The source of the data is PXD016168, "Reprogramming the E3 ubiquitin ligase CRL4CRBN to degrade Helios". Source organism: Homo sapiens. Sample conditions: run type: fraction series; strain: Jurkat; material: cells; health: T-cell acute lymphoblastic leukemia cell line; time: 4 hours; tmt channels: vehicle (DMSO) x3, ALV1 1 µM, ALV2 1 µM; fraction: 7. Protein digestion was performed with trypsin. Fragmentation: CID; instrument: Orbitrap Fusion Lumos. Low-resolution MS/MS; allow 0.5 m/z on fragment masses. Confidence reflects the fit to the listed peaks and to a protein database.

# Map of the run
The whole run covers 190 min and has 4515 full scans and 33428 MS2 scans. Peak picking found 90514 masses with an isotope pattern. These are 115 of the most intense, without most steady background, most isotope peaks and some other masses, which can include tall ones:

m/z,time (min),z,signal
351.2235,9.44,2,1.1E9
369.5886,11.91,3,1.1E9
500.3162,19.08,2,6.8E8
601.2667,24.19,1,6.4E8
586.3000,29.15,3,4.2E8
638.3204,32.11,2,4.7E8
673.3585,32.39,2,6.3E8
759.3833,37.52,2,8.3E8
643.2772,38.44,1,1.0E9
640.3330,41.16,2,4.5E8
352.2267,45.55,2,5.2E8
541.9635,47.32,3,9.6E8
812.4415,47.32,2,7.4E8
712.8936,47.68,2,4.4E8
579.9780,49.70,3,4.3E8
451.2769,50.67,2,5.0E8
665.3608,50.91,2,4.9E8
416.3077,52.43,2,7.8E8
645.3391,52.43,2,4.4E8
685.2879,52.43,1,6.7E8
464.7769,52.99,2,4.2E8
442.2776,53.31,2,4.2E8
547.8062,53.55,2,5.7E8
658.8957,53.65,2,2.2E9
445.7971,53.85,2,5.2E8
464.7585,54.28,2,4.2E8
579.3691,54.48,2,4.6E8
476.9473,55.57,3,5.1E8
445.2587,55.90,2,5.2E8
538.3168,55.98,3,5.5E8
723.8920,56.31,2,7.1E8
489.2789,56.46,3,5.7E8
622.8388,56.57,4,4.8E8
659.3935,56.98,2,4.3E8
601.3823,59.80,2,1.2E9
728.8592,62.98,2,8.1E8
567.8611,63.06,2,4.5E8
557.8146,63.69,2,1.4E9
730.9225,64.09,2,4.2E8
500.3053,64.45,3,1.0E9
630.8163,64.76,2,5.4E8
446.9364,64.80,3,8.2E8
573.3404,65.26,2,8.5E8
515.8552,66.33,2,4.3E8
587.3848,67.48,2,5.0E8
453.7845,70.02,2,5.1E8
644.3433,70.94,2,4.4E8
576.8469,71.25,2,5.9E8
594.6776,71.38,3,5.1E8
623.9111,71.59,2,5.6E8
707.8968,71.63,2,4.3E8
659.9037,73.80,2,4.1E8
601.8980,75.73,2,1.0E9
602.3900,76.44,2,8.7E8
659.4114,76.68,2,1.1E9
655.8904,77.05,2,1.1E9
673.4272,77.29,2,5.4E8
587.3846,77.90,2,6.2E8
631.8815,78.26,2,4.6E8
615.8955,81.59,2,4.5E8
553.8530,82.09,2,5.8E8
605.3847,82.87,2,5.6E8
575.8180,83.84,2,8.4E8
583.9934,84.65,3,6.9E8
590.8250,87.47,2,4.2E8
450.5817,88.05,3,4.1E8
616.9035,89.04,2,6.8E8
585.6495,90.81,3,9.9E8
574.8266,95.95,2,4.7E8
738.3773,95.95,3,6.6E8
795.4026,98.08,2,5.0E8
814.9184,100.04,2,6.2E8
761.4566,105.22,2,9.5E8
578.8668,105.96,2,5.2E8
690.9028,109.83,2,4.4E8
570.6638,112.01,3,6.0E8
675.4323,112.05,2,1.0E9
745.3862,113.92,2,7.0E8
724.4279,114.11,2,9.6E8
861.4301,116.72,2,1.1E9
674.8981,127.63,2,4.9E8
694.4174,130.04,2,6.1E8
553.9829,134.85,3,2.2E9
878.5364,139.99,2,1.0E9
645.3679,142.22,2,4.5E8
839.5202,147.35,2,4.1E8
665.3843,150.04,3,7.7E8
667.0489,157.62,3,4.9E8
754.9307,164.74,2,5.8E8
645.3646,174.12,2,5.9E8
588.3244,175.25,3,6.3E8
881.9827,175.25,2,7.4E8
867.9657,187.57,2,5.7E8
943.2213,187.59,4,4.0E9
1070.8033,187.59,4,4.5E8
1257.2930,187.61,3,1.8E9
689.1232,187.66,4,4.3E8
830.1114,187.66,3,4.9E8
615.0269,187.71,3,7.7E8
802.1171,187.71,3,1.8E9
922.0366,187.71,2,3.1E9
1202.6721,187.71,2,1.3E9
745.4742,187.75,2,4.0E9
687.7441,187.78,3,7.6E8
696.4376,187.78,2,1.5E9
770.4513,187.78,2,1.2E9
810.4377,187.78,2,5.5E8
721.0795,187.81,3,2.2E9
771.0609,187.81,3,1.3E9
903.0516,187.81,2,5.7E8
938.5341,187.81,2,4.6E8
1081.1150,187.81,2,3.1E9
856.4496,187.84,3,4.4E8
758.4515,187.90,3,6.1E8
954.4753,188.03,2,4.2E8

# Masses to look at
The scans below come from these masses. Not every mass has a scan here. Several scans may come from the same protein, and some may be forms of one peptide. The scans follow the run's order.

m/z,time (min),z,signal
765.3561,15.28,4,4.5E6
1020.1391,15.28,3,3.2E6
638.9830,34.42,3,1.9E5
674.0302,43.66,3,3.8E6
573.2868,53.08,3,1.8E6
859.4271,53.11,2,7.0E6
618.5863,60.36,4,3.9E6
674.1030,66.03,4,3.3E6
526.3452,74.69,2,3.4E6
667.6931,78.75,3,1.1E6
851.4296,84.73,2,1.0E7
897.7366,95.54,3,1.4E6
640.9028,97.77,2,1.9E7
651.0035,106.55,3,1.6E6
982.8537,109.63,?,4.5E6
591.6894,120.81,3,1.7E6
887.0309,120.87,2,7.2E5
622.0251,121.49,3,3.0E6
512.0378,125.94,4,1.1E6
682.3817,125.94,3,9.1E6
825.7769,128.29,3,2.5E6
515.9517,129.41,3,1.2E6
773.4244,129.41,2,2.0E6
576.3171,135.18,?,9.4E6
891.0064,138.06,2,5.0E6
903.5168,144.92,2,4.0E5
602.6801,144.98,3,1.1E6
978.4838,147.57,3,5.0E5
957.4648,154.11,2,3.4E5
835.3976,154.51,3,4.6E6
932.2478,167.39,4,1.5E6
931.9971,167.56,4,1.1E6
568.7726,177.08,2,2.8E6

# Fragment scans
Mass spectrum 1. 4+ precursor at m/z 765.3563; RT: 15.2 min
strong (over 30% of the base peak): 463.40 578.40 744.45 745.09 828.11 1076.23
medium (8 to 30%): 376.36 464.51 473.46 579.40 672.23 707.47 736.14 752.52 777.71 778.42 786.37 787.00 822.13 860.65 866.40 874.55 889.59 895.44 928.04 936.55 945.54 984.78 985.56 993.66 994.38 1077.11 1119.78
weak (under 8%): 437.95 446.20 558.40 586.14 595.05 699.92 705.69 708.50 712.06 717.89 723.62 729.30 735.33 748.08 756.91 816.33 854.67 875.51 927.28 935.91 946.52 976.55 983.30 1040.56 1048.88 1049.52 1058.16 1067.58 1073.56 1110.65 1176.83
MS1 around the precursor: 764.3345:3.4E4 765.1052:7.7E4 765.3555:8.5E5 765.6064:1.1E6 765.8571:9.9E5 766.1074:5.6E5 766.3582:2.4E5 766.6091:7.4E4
Labelled peaks: 376.36 y1 +K(tmt) | 463.40 y2 +S | 578.40 y3 +D | 707.47 y4 +E | 786.37 y12++ | 935.91 y15++ +GNQ | 993.66 y16++ +D | 558.40 b3 +(tmt)-TLN | 874.55 b7 | 945.54 b8 +A | 473.46 b8++ | 1073.56 b9 +Q | 744.45 b13++ | 1076.23 b19++ | 1119.78 b20++ +S | 1176.83 b21++ +N | 464.51 y2 isotope | 579.40 y3 isotope | 708.50 y4 isotope | 875.51 b7 isotope | 946.52 b8 isotope
Match: (tmt)-TLNGGSDAQDGNQPQHN(deam)GESNEDSK(tmt) (0.90); else (tmt)-TLNGGSDAQDGNQPQ(deam)HNGESNEDSK(tmt) (0.05)
Localization is not certain.

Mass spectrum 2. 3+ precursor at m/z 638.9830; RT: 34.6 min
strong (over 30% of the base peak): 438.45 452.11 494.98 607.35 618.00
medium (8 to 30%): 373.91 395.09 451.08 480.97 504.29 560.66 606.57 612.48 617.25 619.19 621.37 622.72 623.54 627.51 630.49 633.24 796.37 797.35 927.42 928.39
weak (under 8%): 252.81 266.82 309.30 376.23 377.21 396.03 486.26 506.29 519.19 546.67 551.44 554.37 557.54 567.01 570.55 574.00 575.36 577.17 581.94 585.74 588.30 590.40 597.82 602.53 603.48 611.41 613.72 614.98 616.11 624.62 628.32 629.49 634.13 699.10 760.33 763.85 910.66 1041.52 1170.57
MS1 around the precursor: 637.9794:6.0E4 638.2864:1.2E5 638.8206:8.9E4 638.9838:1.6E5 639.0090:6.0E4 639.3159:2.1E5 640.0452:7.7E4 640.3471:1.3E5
Labelled peaks: 519.19 y4 | 796.37 y6 +YN | 927.42 y7 +M | 504.29 b2 +(tmt)-HH | 617.25 b3 +L | 309.30 b3++ | 438.45 b5++ +EE | 494.98 b6++ +I | 560.66 b7++ +M | 373.91 b4++ or b7+++
Match: (tmt)-HHLEEIMYNENTR (0.99)

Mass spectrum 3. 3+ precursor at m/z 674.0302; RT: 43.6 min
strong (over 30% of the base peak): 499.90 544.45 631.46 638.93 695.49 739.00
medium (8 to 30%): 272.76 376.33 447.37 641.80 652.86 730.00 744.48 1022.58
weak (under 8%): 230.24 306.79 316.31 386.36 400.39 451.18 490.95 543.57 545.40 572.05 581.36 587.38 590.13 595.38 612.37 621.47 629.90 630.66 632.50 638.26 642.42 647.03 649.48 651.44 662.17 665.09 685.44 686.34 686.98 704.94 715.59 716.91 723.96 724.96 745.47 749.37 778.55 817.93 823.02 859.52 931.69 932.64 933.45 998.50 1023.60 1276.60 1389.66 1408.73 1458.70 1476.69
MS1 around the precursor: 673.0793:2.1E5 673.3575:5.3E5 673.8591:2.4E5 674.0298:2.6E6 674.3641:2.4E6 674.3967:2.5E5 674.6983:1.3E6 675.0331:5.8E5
Labelled peaks: 376.33 y1 +K(tmt) | 447.37 y2 +A | 544.45 y3 +P | 272.76 y3++ | 631.46 y4 +S | 316.31 y4++ | 744.48 y5 +L | 859.52 y6 +D | 1022.58 y7 +Y | 1408.73 y11 | 386.36 b1 +(tmt)-R | 612.37 b3 +PE | 306.79 b3++ | 998.50 b7 | 499.90 b7++ | 581.36 b8++ +Y | 1276.60 b9 +D | 638.93 b9++ | 1389.66 b10 +L | 695.49 b10++ | 1476.69 b11 +S | 739.00 b11++ | 823.02 b13++ +PA | 595.38 b3-NH3 | 629.90 b9-H2O++ | 1458.70 b11-H2O | 730.00 b11-H2O++ | 545.40 y3 isotope | 632.50 y4 isotope | 745.47 y5 isotope | 1023.60 y7 isotope
Match: (tmt)-RPEPSSDYDLSPAK(tmt) (0.99)

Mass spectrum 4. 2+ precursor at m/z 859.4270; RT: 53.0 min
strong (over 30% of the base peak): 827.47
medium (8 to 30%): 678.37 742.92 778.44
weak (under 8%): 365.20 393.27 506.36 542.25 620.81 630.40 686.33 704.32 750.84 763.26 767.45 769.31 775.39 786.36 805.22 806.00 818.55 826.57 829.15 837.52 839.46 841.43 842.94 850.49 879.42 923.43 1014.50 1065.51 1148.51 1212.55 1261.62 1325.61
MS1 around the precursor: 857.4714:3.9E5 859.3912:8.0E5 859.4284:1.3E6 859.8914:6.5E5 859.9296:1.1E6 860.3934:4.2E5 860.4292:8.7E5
Labelled peaks: 778.44 y6 | 850.49 prec-H2O++
Match: (tmt)-YLM(ox)GETQLC(cam)TTR (0.90)

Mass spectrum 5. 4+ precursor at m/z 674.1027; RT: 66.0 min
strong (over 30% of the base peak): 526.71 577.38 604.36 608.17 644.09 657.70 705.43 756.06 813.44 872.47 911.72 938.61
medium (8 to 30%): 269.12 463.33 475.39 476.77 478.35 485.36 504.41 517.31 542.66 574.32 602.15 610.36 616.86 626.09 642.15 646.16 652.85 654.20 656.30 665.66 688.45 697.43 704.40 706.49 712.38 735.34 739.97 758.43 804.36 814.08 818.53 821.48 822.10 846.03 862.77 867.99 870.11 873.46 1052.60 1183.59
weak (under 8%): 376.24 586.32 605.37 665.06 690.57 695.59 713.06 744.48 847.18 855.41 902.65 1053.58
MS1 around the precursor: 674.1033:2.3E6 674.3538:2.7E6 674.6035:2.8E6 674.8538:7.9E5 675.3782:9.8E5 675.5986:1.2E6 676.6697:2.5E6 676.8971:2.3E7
Labelled peaks: 376.24 y1 +K(tmt) | 463.33 y2 +S | 577.38 y3 +N | 705.43 y4 +Q | 818.53 y5 +I | 478.35 y6++ +H | 1052.60 y7 +P | 644.09 y9++ +AY | 712.38 y10++ +H | 475.39 y10+++ | 756.06 y11++ +S | 504.41 y11+++ | 813.44 y12++ +D | 542.66 y12+++ | 911.72 y14++ +PV | 608.17 y14+++ | 646.16 y15+++ +N | 665.06 y16+++ +G | 697.43 y17+++ +P | 517.31 b3 +(tmt)-MGV | 604.36 b4 +S | 758.43 b6 +PG | 872.47 b7 +N | 1183.59 b10 +PVD | 704.40 b12++ +SH | 739.97 b13++ +A | 821.48 b14++ +Y | 870.11 b15++ +P | 938.61 b16++ +H | 744.48 b19+++ +IQN | 688.45 y4-NH3 | 902.65 y14-H2O++ | 586.32 b4-H2O | 855.41 b7-NH3 | 695.59 b12-H2O++ | 605.37 b4 isotope | 873.46 b7 isotope | 1053.58 y7 isotope
Match: (tmt)-MGVSPGNPVDSHAYPHIQNSK(tmt) (0.99)

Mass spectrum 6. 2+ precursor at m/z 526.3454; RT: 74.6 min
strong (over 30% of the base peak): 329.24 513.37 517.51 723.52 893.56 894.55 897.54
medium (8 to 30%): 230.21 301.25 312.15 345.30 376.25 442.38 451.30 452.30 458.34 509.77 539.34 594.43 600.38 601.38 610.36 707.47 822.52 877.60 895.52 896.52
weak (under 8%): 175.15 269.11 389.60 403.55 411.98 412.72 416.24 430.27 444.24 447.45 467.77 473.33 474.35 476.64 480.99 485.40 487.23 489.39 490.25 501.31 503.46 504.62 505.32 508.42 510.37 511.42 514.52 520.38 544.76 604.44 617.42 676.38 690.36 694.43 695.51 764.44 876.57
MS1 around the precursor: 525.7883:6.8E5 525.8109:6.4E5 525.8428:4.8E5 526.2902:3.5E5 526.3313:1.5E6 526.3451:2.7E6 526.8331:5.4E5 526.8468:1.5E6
Labelled peaks: 175.15 y1 +R | 539.34 y5 | 610.36 y6 +A | 723.52 y7 +L | 513.37 b3 +(tmt)-VLA | 877.60 b7 | 312.15 y3-NH3 | 301.25 a1 | 485.40 a3 | 695.51 a5 | 329.24 y3 or b1 | 442.38 b2 or y4 | 517.51 prec-H2O++ | 514.52 b3 isotope
Match: (tmt)-VLAPLPGR (0.98)

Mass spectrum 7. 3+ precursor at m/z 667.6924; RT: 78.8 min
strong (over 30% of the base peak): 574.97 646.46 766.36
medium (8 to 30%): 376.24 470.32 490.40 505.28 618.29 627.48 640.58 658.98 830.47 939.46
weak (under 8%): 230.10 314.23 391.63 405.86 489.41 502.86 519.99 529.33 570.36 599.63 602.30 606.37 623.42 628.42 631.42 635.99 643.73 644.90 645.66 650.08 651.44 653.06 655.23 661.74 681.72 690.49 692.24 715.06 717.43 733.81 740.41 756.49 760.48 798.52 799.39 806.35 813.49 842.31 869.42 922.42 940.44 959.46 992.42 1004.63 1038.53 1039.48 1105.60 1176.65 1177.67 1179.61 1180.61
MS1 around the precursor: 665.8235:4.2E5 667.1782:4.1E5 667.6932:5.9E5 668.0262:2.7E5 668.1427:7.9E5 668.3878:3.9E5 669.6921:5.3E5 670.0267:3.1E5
Labelled peaks: 376.24 y1 +K(tmt) | 490.40 y2 +N | 627.48 y3 +H | 740.41 y4 +L | 1004.63 b6 | 502.86 b6++ | 631.42 b8++ +QE | 756.49 b10++ +LH | 813.49 b11++ +N | 646.46 y9-H2O++ | 628.42 y3 isotope
Match: (tmt)-WEM(ox)IQAQELHNK(tmt) (0.99)

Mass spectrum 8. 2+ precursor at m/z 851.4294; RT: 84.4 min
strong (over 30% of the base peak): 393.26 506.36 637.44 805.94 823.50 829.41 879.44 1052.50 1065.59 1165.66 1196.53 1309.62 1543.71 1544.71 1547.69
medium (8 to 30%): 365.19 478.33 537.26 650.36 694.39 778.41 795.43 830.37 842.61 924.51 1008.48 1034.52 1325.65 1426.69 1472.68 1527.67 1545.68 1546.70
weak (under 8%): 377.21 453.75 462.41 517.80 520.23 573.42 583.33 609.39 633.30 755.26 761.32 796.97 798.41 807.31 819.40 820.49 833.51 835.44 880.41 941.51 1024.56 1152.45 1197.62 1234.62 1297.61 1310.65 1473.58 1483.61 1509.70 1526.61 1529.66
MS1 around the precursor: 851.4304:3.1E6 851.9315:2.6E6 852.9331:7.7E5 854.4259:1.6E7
Labelled peaks: 377.21 y3 +TTR | 537.26 y4 +C(cam) | 650.36 y5 +L | 778.41 y6 +Q | 879.44 y7 +T | 1008.48 y8 +E | 1065.59 y9 +G | 1196.53 y10 +M | 1309.62 y11 +L | 393.26 b1 +(tmt)-Y | 506.36 b2 +L | 637.44 b3 +M | 694.39 b4 +G | 823.50 b5 +E | 924.51 b6 +T | 1052.50 b7 +Q | 1165.66 b8 +L | 1325.65 b9 +C(cam) | 1426.69 b10 +T | 1527.67 b11 +T | 520.23 y4-NH3 | 633.30 y5-NH3 | 761.32 y6-NH3 | 1034.52 b7-H2O | 1509.70 b11-H2O | 365.19 a1 | 478.33 a2 | 609.39 a3 | 795.43 a5 | 1024.56 a7 | 1297.61 a9 | 842.61 prec-H2O++ | 880.41 y7 isotope | 1197.62 y10 isotope | 1310.65 y11 isotope
Match: (tmt)-YLMGETQLC(cam)TTR (0.99)

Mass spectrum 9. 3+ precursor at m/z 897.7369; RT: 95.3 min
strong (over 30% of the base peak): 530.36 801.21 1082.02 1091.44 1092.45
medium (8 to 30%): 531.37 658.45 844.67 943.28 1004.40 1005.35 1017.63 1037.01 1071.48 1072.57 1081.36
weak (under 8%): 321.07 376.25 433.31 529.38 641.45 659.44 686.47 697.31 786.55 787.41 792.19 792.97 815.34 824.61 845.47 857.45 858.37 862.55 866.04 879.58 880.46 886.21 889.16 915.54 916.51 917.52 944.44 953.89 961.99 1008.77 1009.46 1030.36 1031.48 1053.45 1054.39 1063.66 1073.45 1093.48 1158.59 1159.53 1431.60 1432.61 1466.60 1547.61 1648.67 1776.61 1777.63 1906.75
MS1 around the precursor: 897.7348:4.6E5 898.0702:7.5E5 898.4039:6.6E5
Labelled peaks: 376.25 y1 +K(tmt) | 433.31 y2 +G | 530.36 y3 +P | 658.45 y4 +Q | 786.55 y5 +Q | 915.54 y6 +E | 801.21 y13++ | 844.67 y14++ +S | 1071.48 y17++ +FC(cam)F | 697.31 b3 +(tmt)-C(cam)C(cam)F | 857.45 b4 +C(cam) | 1004.40 b5 +F | 1091.44 b6 +S | 1431.60 b10 | 1776.61 b13 +DTE | 1017.63 b15++ +EQ | 1081.36 b16++ +Q | 1158.59 b18++ +PG | 641.45 y4-NH3 | 686.47 y10-H2O++ | 815.34 b12-H2O++ | 1072.57 b16-H2O++ | 531.37 y3 isotope | 659.44 y4 isotope | 858.37 b4 isotope | 916.51 y6 isotope | 1005.35 b5 isotope | 1092.45 b6 isotope
Match: (tmt)-C(cam)C(cam)FC(cam)FSPGGEDTEEQQPGK(tmt) (0.99)

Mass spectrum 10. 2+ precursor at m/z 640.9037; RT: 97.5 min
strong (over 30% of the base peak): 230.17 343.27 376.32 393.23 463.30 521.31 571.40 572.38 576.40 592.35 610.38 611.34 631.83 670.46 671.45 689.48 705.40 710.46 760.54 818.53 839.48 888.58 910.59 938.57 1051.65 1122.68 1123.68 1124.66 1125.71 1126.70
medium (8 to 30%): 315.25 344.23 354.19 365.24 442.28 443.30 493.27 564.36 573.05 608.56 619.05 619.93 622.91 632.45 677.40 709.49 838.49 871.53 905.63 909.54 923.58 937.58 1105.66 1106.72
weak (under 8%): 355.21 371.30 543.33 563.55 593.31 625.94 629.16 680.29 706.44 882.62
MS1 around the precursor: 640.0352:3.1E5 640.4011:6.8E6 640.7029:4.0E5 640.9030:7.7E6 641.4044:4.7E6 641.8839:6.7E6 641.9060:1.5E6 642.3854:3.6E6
Labelled peaks: 376.32 y1 +K(tmt) | 463.30 y2 +S | 576.40 y3 +L | 689.48 y4 +L | 760.54 y5 +A | 888.58 y6 +Q | 393.23 b1 +(tmt)-Y | 521.31 b2 +Q | 592.35 b3 +A | 705.40 b4 +L | 818.53 b5 +L | 905.63 b6 +S | 871.53 y6-NH3 | 365.24 a1 | 493.27 a2 | 564.36 a3 | 677.40 a4 | 631.83 prec-H2O++ | 593.31 b3 isotope | 706.44 b4 isotope
Match: (tmt)-YQALLSK(tmt) (0.99)

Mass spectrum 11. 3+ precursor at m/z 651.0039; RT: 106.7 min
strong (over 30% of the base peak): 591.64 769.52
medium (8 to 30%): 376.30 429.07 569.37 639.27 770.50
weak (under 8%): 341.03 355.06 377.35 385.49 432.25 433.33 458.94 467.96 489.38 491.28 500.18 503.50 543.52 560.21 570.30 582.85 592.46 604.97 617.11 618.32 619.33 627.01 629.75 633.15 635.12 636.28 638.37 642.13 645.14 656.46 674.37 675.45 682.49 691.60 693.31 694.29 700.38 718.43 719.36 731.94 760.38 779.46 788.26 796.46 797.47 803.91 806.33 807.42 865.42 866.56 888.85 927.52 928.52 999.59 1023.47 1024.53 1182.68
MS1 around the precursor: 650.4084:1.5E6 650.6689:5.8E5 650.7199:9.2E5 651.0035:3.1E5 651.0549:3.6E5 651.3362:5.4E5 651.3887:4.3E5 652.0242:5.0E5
Labelled peaks: 432.25 y4 | 569.37 y5 +H | 796.46 y7 +NL | 927.52 y8 +M | 560.21 b3 +(tmt)-GC(cam)I | 718.43 b5 +GT | 865.42 b6 +F | 1023.47 b8 +SA | 429.07 b2-H2O | 700.38 b5-H2O | 570.30 y5 isotope
Match: (tmt)-GC(cam)IGTFSAMNLHSGLR picked at isotope +1 (0.75); else (tmt)-GC(cam)IGTFSAMN(deam)LHSGLR (0.25)
The 1 Da shift has two readings: isotope or deamidation.

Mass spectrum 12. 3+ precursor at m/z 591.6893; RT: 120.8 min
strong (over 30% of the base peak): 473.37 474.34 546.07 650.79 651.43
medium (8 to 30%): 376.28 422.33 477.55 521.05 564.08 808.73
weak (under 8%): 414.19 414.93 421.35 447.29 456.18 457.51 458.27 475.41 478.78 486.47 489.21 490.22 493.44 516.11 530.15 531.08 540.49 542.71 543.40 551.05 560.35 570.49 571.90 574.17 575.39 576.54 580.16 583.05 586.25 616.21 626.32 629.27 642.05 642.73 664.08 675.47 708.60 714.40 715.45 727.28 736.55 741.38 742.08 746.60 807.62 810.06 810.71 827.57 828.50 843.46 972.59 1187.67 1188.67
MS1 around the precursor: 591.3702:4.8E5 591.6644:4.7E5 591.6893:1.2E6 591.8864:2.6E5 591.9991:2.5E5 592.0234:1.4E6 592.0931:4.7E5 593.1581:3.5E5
Labelled peaks: 376.28 y1 +K(tmt) | 473.37 y2 +P | 708.60 y12++ | 714.40 b6 | 827.57 b7 +L | 1187.67 b11 | 650.79 b12++ +I | 477.55 b9-H2O++ | 521.05 b10-H2O++ | 474.34 y2 isotope
Match: (tmt)-AGSGLVLSGSEIPK(tmt) (0.99)

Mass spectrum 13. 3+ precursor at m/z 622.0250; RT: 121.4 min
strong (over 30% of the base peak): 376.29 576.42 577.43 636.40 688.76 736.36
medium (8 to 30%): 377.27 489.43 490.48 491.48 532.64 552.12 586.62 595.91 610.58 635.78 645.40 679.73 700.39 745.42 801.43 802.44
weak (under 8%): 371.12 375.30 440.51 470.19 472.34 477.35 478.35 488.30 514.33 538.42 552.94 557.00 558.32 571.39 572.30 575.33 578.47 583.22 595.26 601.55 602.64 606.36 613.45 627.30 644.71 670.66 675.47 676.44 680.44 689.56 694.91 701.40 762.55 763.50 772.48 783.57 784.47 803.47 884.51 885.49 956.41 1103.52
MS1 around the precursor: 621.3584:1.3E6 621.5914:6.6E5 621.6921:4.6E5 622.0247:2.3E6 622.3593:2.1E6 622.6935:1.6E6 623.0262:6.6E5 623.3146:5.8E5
Labelled peaks: 376.29 y1 +K(tmt) | 489.43 y2 +I | 576.42 y3 +S | 675.47 y4 +V | 762.55 y5 +S | 532.64 y8++ +PGF | 571.39 b3 +(tmt)-NQV | 700.39 b4 +E | 801.43 b5 +T | 552.12 b8++ +PGF | 688.76 b11++ +SVS | 635.78 b10-H2O++ | 736.36 b12-H2O++ | 377.27 y1 isotope | 577.43 y3 isotope
Match: (tmt)-NQVETPGFSVSIK(tmt) (0.99)

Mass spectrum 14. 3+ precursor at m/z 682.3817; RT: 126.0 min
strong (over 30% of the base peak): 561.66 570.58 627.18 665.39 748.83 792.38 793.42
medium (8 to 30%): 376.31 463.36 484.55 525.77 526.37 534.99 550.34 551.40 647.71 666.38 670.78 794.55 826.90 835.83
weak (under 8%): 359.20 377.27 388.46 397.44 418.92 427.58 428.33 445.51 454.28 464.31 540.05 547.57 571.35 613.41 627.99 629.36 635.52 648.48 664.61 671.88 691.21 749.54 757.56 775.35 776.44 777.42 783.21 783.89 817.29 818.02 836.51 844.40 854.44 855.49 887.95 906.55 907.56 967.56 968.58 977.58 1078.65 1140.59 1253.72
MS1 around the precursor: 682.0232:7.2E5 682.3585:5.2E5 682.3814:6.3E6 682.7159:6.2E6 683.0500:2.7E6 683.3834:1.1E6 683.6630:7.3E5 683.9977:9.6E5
Labelled peaks: 376.31 y1 +K(tmt) | 463.36 y2 +S | 550.34 y3 +S | 665.39 y4 +D | 793.42 y5 +Q | 906.55 y6 +L | 977.58 y7 +A | 1078.65 y8 +T | 540.05 y8++ | 454.28 b2 +(tmt)-HS | 854.44 b6 | 967.56 b7 +L | 484.55 b7++ | 534.99 b8++ +T | 570.58 b9++ +A | 627.18 b10++ +L | 748.83 b12++ +QD | 792.38 b13++ +S | 835.83 b14++ +S | 776.44 y5-NH3 | 836.51 b6-H2O | 525.77 b8-H2O++ | 561.66 b9-H2O++ | 826.90 b14-NH3++ or b14-H2O++ | 377.27 y1 isotope | 464.31 y2 isotope | 551.40 y3 isotope | 666.38 y4 isotope | 777.42 y5-NH3 isotope | 794.55 y5 isotope
Match: (tmt)-HSVDSVLTALQDSSK(tmt) (0.99)

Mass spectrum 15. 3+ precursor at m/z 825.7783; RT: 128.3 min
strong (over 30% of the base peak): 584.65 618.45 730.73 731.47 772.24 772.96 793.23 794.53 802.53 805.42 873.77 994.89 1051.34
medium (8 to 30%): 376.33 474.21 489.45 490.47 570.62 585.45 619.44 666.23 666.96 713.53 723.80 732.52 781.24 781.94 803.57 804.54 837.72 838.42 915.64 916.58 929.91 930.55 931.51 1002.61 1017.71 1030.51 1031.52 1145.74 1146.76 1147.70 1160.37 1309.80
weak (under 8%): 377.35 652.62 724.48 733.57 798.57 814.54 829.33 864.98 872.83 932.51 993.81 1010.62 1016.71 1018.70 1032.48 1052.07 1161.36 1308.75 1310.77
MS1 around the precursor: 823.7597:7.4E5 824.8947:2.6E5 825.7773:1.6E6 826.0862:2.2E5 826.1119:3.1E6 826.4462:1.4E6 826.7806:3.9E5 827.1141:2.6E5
Labelled peaks: 376.33 y1 +K(tmt) | 489.45 y2 +L | 618.45 y3 +E | 731.47 y4 +L | 802.53 y5 +A | 915.64 y6 +L | 1016.71 y7 +T | 1145.74 y8 +E | 1308.75 y9 +Y | 723.80 y10++ +H | 772.96 y11++ +V | 474.21 b2 +(tmt)-ED | 1030.51 b8 | 584.65 b9++ +H | 666.23 b10++ +Y | 730.73 b11++ +E | 781.24 b12++ +T | 872.83 b14++ +LA | 713.53 y4-H2O | 929.91 y14++ or b15++ | 377.35 y1 isotope | 619.44 y3 isotope | 732.52 y4 isotope
Match: (tmt)-EDGSGQQVHYETLALELK(tmt) (0.99)

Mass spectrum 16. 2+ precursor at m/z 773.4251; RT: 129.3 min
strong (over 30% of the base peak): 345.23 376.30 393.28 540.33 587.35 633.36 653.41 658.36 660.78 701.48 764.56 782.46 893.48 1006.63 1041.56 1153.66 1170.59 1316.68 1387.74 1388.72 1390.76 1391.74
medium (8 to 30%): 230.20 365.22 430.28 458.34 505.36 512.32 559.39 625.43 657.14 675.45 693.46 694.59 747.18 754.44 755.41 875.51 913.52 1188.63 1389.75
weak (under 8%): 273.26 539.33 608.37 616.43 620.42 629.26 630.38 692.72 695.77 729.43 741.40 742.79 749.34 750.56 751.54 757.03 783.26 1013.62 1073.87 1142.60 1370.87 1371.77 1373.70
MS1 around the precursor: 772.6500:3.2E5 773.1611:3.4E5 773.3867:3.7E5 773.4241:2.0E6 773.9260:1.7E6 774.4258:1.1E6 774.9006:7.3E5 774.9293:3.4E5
Labelled peaks: 376.30 y1 +K(tmt) | 505.36 y2 +E | 633.36 y3 +Q | 893.48 y5 +EM | 1006.63 y6 +L | 1153.66 y7 +F | 393.28 b1 +(tmt)-Y | 540.33 b2 +F | 653.41 b3 +L | 782.46 b4 +E | 913.52 b5 +M | 1041.56 b6 +Q | 1170.59 b7 +E | 616.43 y3-NH3 | 875.51 y5-H2O | 365.22 a1 | 512.32 a2 | 625.43 a3 | 754.44 a4 | 1013.62 a6 | 1142.60 a7 | 783.26 b4 isotope
Match: (tmt)-YFLEMQEK(tmt) (0.99)

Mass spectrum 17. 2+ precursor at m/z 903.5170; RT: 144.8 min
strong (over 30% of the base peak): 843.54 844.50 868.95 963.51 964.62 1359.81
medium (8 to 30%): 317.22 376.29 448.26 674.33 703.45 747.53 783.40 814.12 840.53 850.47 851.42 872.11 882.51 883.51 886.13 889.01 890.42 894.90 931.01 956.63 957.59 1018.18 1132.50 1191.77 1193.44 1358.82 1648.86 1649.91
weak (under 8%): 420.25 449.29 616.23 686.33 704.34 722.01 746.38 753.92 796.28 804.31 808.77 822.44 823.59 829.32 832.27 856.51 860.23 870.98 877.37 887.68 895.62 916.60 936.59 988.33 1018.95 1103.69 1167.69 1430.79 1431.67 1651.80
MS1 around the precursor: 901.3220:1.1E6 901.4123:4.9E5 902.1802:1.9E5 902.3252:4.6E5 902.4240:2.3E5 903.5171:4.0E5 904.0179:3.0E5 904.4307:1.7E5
Labelled peaks: 376.29 y1 +K(tmt) | 746.38 y5 | 843.54 y6 +P | 956.63 y7 +L | 1103.69 y8 +F | 1358.82 y11 +PAS | 317.22 b1 +(tmt)-S | 448.26 b2 +M | 616.23 b4 +PA | 703.45 b5 +S | 850.47 b6 +F | 963.51 b7 +L | 1430.79 b12 | 686.33 b5-NH3 | 420.25 a2 | 822.44 a6 | 449.29 b2 isotope
Match: (tmt)-SMPASFLPPSSVK(tmt) (0.99)

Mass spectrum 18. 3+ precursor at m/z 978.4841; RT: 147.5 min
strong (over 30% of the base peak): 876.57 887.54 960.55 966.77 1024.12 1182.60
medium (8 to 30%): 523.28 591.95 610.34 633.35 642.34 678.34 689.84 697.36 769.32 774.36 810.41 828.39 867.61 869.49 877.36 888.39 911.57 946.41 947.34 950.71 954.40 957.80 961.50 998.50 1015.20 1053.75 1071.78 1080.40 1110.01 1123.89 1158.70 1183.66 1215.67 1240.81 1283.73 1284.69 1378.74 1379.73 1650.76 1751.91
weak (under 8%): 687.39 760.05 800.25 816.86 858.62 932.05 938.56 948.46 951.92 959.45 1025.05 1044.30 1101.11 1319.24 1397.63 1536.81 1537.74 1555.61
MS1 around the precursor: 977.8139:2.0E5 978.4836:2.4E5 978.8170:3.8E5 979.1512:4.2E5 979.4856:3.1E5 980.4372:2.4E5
Labelled peaks: 523.28 y5 | 610.34 y6 +S | 697.36 y7 +S | 810.41 y8 +L | 911.57 y9 +T | 998.50 y10 +S | 1182.60 y12 +PS | 591.95 y12++ | 1283.73 y13 +T | 642.34 y13++ | 1397.63 y14 +N | 1555.61 y16 +GT | 932.05 y19++ +SGY | 1024.12 y21++ +PS | 1080.40 y22++ +L | 1123.89 y23++ +S | 687.39 b4 | 774.36 b5 +S | 887.54 b6 +L | 1158.70 b9 +PSS | 1215.67 b10 +G | 1378.74 b11 +Y | 1536.81 b13 +GT | 1650.76 b14 +N | 1751.91 b15 +T | 876.57 b15++ | 633.35 y13-H2O++ | 1015.20 y21-H2O++ | 869.49 b6-H2O | 760.05 b13-H2O++ | 816.86 b14-H2O++ | 867.61 b15-H2O++ | 959.45 b17-H2O++ | 1240.81 b23-H2O++ | 769.32 b13++ or y16-H2O++ | 1053.75 b19-H2O++ or b8-H2O | 1183.66 y12 isotope | 1284.69 y13 isotope | 1379.73 b11 isotope
Match: (tmt)-WSLASLPSSGYGTNTPSSTLSSSSSSR (0.99)

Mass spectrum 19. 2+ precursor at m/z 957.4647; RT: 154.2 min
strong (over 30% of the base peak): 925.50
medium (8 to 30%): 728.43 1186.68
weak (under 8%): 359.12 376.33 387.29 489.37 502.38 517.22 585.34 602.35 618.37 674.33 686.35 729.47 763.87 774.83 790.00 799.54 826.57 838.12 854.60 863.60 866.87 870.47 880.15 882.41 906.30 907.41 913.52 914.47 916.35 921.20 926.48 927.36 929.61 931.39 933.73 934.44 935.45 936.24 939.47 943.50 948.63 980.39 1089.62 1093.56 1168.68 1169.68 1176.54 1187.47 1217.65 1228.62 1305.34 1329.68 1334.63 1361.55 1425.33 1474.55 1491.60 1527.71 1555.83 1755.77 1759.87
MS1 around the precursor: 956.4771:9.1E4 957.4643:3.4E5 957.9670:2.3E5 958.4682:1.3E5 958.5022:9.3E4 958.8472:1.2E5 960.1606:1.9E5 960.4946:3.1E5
Labelled peaks: 489.37 y2 +LK(tmt) | 618.37 y3 +E | 1093.56 y6 +WC(cam)E | 1555.83 y9 +WEM(ox) | 674.33 b3 +(tmt)-EWE | 948.63 prec-H2O++
Match: (tmt)-EWEM(ox)WC(cam)EELK(tmt) (0.90)

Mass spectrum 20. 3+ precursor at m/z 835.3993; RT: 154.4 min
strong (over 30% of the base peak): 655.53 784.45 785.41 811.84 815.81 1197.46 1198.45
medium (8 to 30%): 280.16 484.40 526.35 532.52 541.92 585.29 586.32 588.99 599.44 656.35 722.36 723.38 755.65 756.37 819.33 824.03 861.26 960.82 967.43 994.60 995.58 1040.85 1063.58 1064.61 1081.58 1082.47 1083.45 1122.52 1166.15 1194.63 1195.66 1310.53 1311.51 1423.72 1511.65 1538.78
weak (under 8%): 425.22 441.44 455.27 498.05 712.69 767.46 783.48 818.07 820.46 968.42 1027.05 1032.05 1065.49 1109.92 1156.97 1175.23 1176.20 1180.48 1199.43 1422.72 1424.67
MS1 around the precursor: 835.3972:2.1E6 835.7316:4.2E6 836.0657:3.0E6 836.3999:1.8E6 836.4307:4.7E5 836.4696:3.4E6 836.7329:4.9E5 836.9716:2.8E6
Labelled peaks: 425.22 y3 +YSR | 585.29 y4 +C(cam) | 722.36 y5 +H | 967.43 y7 +MN | 484.40 y7++ | 1082.47 y8 +D | 1197.46 y9 +D | 599.44 y9++ | 1310.53 y10 +L | 1423.72 y11 +L | 712.69 y11++ | 861.26 y14++ +PLS | 455.27 b3 +(tmt)-GPA | 526.35 b4 +A | 784.45 b6 +EE | 441.44 b7++ +P | 994.60 b8 +L | 1081.58 b9 +S | 1194.63 b10 +L | 1422.72 b12 +LD | 960.82 b16++ | 1040.85 b17++ +C(cam) | 819.33 y6-NH3 | 1180.48 y9-NH3 | 767.46 b6-NH3 | 1063.58 b9-H2O | 588.99 b10-H2O++ | 541.92 y8++ or y13+++ | 655.53 b5 or y10++ | 586.32 y4 isotope | 723.38 y5 isotope | 785.41 b6 isotope | 968.42 y7 isotope | 995.58 b8 isotope | 1064.61 b9-H2O isotope | 1083.45 y8 isotope | 1198.45 y9 isotope | 1424.67 y11 isotope
Match: (tmt)-GPAAEEPLSLLDDMNHC(cam)YSR (0.99)

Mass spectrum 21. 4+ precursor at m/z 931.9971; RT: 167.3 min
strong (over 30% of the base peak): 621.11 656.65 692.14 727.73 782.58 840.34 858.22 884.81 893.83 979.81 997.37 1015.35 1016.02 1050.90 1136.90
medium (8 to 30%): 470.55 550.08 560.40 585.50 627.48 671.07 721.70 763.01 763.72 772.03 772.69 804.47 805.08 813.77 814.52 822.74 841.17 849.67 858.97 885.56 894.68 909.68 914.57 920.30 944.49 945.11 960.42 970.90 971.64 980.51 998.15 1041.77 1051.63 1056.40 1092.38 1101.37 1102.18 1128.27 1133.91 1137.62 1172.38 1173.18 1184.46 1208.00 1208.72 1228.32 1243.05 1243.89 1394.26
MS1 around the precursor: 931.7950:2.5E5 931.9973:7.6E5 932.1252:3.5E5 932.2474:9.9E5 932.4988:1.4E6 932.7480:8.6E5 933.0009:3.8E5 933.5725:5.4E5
Labelled peaks: 560.40 y3 +PSK(tmt) | 627.48 y10++ | 772.03 y13++ +TTS | 858.22 y15++ +AT | 979.81 y18++ +ATA | 1015.35 y19++ +A | 1050.90 y20++ +A | 1101.37 y21++ +T | 1136.90 y22++ +A | 1172.38 y23++ +A | 1208.00 y24++ +A | 1243.05 y25++ +A | 884.81 b18++ | 920.30 b19++ +A | 997.37 b21-H2O++ | 1041.77 b22++ or y20-H2O++ | 1092.38 b23++ or y21-H2O++
Match: (tmt)-LAQQQASAAAAAAAATAAATAATTTSAGVSHQNPSK(tmt) (0.99)

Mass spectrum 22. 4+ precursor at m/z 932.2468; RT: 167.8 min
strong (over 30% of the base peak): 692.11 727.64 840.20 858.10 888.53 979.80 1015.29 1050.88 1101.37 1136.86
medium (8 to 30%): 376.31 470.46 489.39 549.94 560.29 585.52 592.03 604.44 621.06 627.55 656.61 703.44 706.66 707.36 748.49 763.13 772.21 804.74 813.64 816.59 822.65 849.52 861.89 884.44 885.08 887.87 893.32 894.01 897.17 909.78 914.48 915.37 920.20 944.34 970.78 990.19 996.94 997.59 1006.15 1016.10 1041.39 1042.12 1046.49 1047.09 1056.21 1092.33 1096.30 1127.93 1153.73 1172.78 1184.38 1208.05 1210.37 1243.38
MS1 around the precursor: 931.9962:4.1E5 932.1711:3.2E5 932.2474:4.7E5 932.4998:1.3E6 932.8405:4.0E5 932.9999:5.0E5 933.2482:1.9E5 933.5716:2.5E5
Labelled peaks: 376.31 y1 +K(tmt) | 560.29 y3 +PS | 470.46 y6++ +HQN | 592.03 y9++ +GVS | 627.55 y10++ +A | 822.65 y14++ | 858.10 y15++ +A | 979.80 y18++ +ATA | 1015.29 y19++ +A | 1050.88 y20++ +A | 1101.37 y21++ +T | 1136.86 y22++ +A | 1243.38 y25++ +AAA | 692.11 b13++ | 727.64 b14++ +A | 884.44 b18++ | 920.20 b19++ +A | 1006.15 b21++ or y19-H2O++ | 1092.33 b23++ or y21-H2O++
Match: (tmt)-LAQQQASAAAAAAAATAAATAATTTSAGVSHQNPSK(tmt) picked at isotope +1 (0.85); else (tmt)-LAQQQASAAAAAAAATAAATAATTTSAGVSHQN(deam)PSK(tmt) (0.10)
The 1 Da shift has two readings: isotope or deamidation.

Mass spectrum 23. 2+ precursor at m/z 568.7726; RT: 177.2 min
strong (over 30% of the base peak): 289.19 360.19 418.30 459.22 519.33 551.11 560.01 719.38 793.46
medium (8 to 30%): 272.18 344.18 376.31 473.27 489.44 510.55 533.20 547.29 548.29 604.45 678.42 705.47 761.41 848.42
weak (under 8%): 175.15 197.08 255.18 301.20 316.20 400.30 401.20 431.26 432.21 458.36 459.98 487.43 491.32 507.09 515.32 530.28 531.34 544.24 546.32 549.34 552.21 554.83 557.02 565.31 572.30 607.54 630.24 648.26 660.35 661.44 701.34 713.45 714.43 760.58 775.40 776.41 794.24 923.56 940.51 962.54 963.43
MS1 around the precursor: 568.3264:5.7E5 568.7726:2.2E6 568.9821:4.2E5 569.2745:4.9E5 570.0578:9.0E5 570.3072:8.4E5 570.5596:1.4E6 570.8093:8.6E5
Labelled peaks: 175.15 y1 +R | 604.45 y4 +WQD | 719.38 y5 +D | 360.19 y5++ | 776.41 y6 +G | 533.20 b3 +(tmt)-MGD | 962.54 b6 +WQD | 272.18 y2-H2O | 401.20 y3-NH3 | 515.32 b3-H2O | 418.30 y3 or b2 | 560.01 prec-H2O++ | 963.43 b6 isotope
Match: (tmt)-MGDWQDR (0.95)

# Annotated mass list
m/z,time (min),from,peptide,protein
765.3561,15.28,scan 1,(tmt)-TLNGGSDAQDGNQPQHN(deam)GESNEDSK(tmt) (site uncertain),PSIP1
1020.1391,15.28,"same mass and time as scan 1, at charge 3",(tmt)-TLNGGSDAQDGNQPQHN(deam)GESNEDSK(tmt) (site uncertain),PSIP1
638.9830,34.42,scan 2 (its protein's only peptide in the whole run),(tmt)-HHLEEIMYNENTR,NPRL3 (rests on one peptide)
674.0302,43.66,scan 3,(tmt)-RPEPSSDYDLSPAK(tmt),BCOR
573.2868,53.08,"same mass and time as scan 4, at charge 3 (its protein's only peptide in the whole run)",(tmt)-YLM(ox)GETQLC(cam)TTR,UTP23 (rests on one peptide)
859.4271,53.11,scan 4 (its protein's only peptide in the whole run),(tmt)-YLM(ox)GETQLC(cam)TTR,UTP23 (rests on one peptide)
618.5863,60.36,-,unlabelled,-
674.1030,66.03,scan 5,(tmt)-MGVSPGNPVDSHAYPHIQNSK(tmt),BCOR
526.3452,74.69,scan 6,(tmt)-VLAPLPGR,RPIA
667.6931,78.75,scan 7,(tmt)-WEM(ox)IQAQELHNK(tmt),SYNE2
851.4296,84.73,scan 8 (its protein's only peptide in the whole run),(tmt)-YLMGETQLC(cam)TTR,UTP23 (rests on one peptide)
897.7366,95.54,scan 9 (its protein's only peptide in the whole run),(tmt)-C(cam)C(cam)FC(cam)FSPGGEDTEEQQPGK(tmt),SERINC5 (rests on one peptide)
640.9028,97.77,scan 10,(tmt)-YQALLSK(tmt),SYNE2
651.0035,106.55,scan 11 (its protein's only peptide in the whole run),(tmt)-GC(cam)IGTFSAMNLHSGLR picked at isotope +1 (uncertain),AMMECR1 (or a close relative) (rests on one peptide)
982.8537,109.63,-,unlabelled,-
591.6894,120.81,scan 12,(tmt)-AGSGLVLSGSEIPK(tmt),BCOR
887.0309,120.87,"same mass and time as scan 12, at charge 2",(tmt)-AGSGLVLSGSEIPK(tmt),BCOR
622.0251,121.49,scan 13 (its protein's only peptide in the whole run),(tmt)-NQVETPGFSVSIK(tmt),DUS4L (rests on one peptide)
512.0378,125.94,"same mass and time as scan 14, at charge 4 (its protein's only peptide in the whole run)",(tmt)-HSVDSVLTALQDSSK(tmt),BEND3 (rests on one peptide)
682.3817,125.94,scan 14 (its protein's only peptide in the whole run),(tmt)-HSVDSVLTALQDSSK(tmt),BEND3 (rests on one peptide)
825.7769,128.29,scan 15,(tmt)-EDGSGQQVHYETLALELK(tmt),SYNE2
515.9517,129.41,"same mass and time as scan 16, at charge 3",(tmt)-YFLEMQEK(tmt),MAST3
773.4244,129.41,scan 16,(tmt)-YFLEMQEK(tmt),MAST3
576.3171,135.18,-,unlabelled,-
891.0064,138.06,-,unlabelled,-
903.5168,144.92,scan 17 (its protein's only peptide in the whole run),(tmt)-SMPASFLPPSSVK(tmt),SQLE (rests on one peptide)
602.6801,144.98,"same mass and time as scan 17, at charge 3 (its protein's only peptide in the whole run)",(tmt)-SMPASFLPPSSVK(tmt),SQLE (rests on one peptide)
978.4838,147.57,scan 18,(tmt)-WSLASLPSSGYGTNTPSSTLSSSSSSR,MAST3
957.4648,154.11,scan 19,(tmt)-EWEM(ox)WC(cam)EELK(tmt),SYNE2
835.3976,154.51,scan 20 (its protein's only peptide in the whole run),(tmt)-GPAAEEPLSLLDDMNHC(cam)YSR,ID3 (rests on one peptide)
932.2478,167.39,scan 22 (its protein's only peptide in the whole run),(tmt)-LAQQQASAAAAAAAATAAATAATTTSAGVSHQNPSK(tmt) picked at isotope +1,TBL1X (rests on one peptide)
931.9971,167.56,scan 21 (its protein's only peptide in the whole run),(tmt)-LAQQQASAAAAAAAATAAATAATTTSAGVSHQNPSK(tmt),TBL1X (rests on one peptide)
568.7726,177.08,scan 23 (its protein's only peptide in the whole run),(tmt)-MGDWQDR,TFAP2A (rests on one peptide)

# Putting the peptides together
- Scans 3, 5 and 12: 3 peptides of BCL-6 corepressor (BCOR, Q6W2J9). These scans cover residues 291-311, 471-484 and 1400-1413 of its 1755 residues.
- Scans 7, 10, 15 and 19: 4 peptides of Nesprin-2 (SYNE2, Q8WXH0). These scans cover residues 3048-3054, 3459-3468, 4559-4576 and 6535-6546 of its 6885 residues.
- Scans 16 and 18: 2 peptides of Microtubule-associated serine/threonine-protein kinase 3 (MAST3, O60307). These scans cover residues 84-110 and 238-245 of its 1309 residues.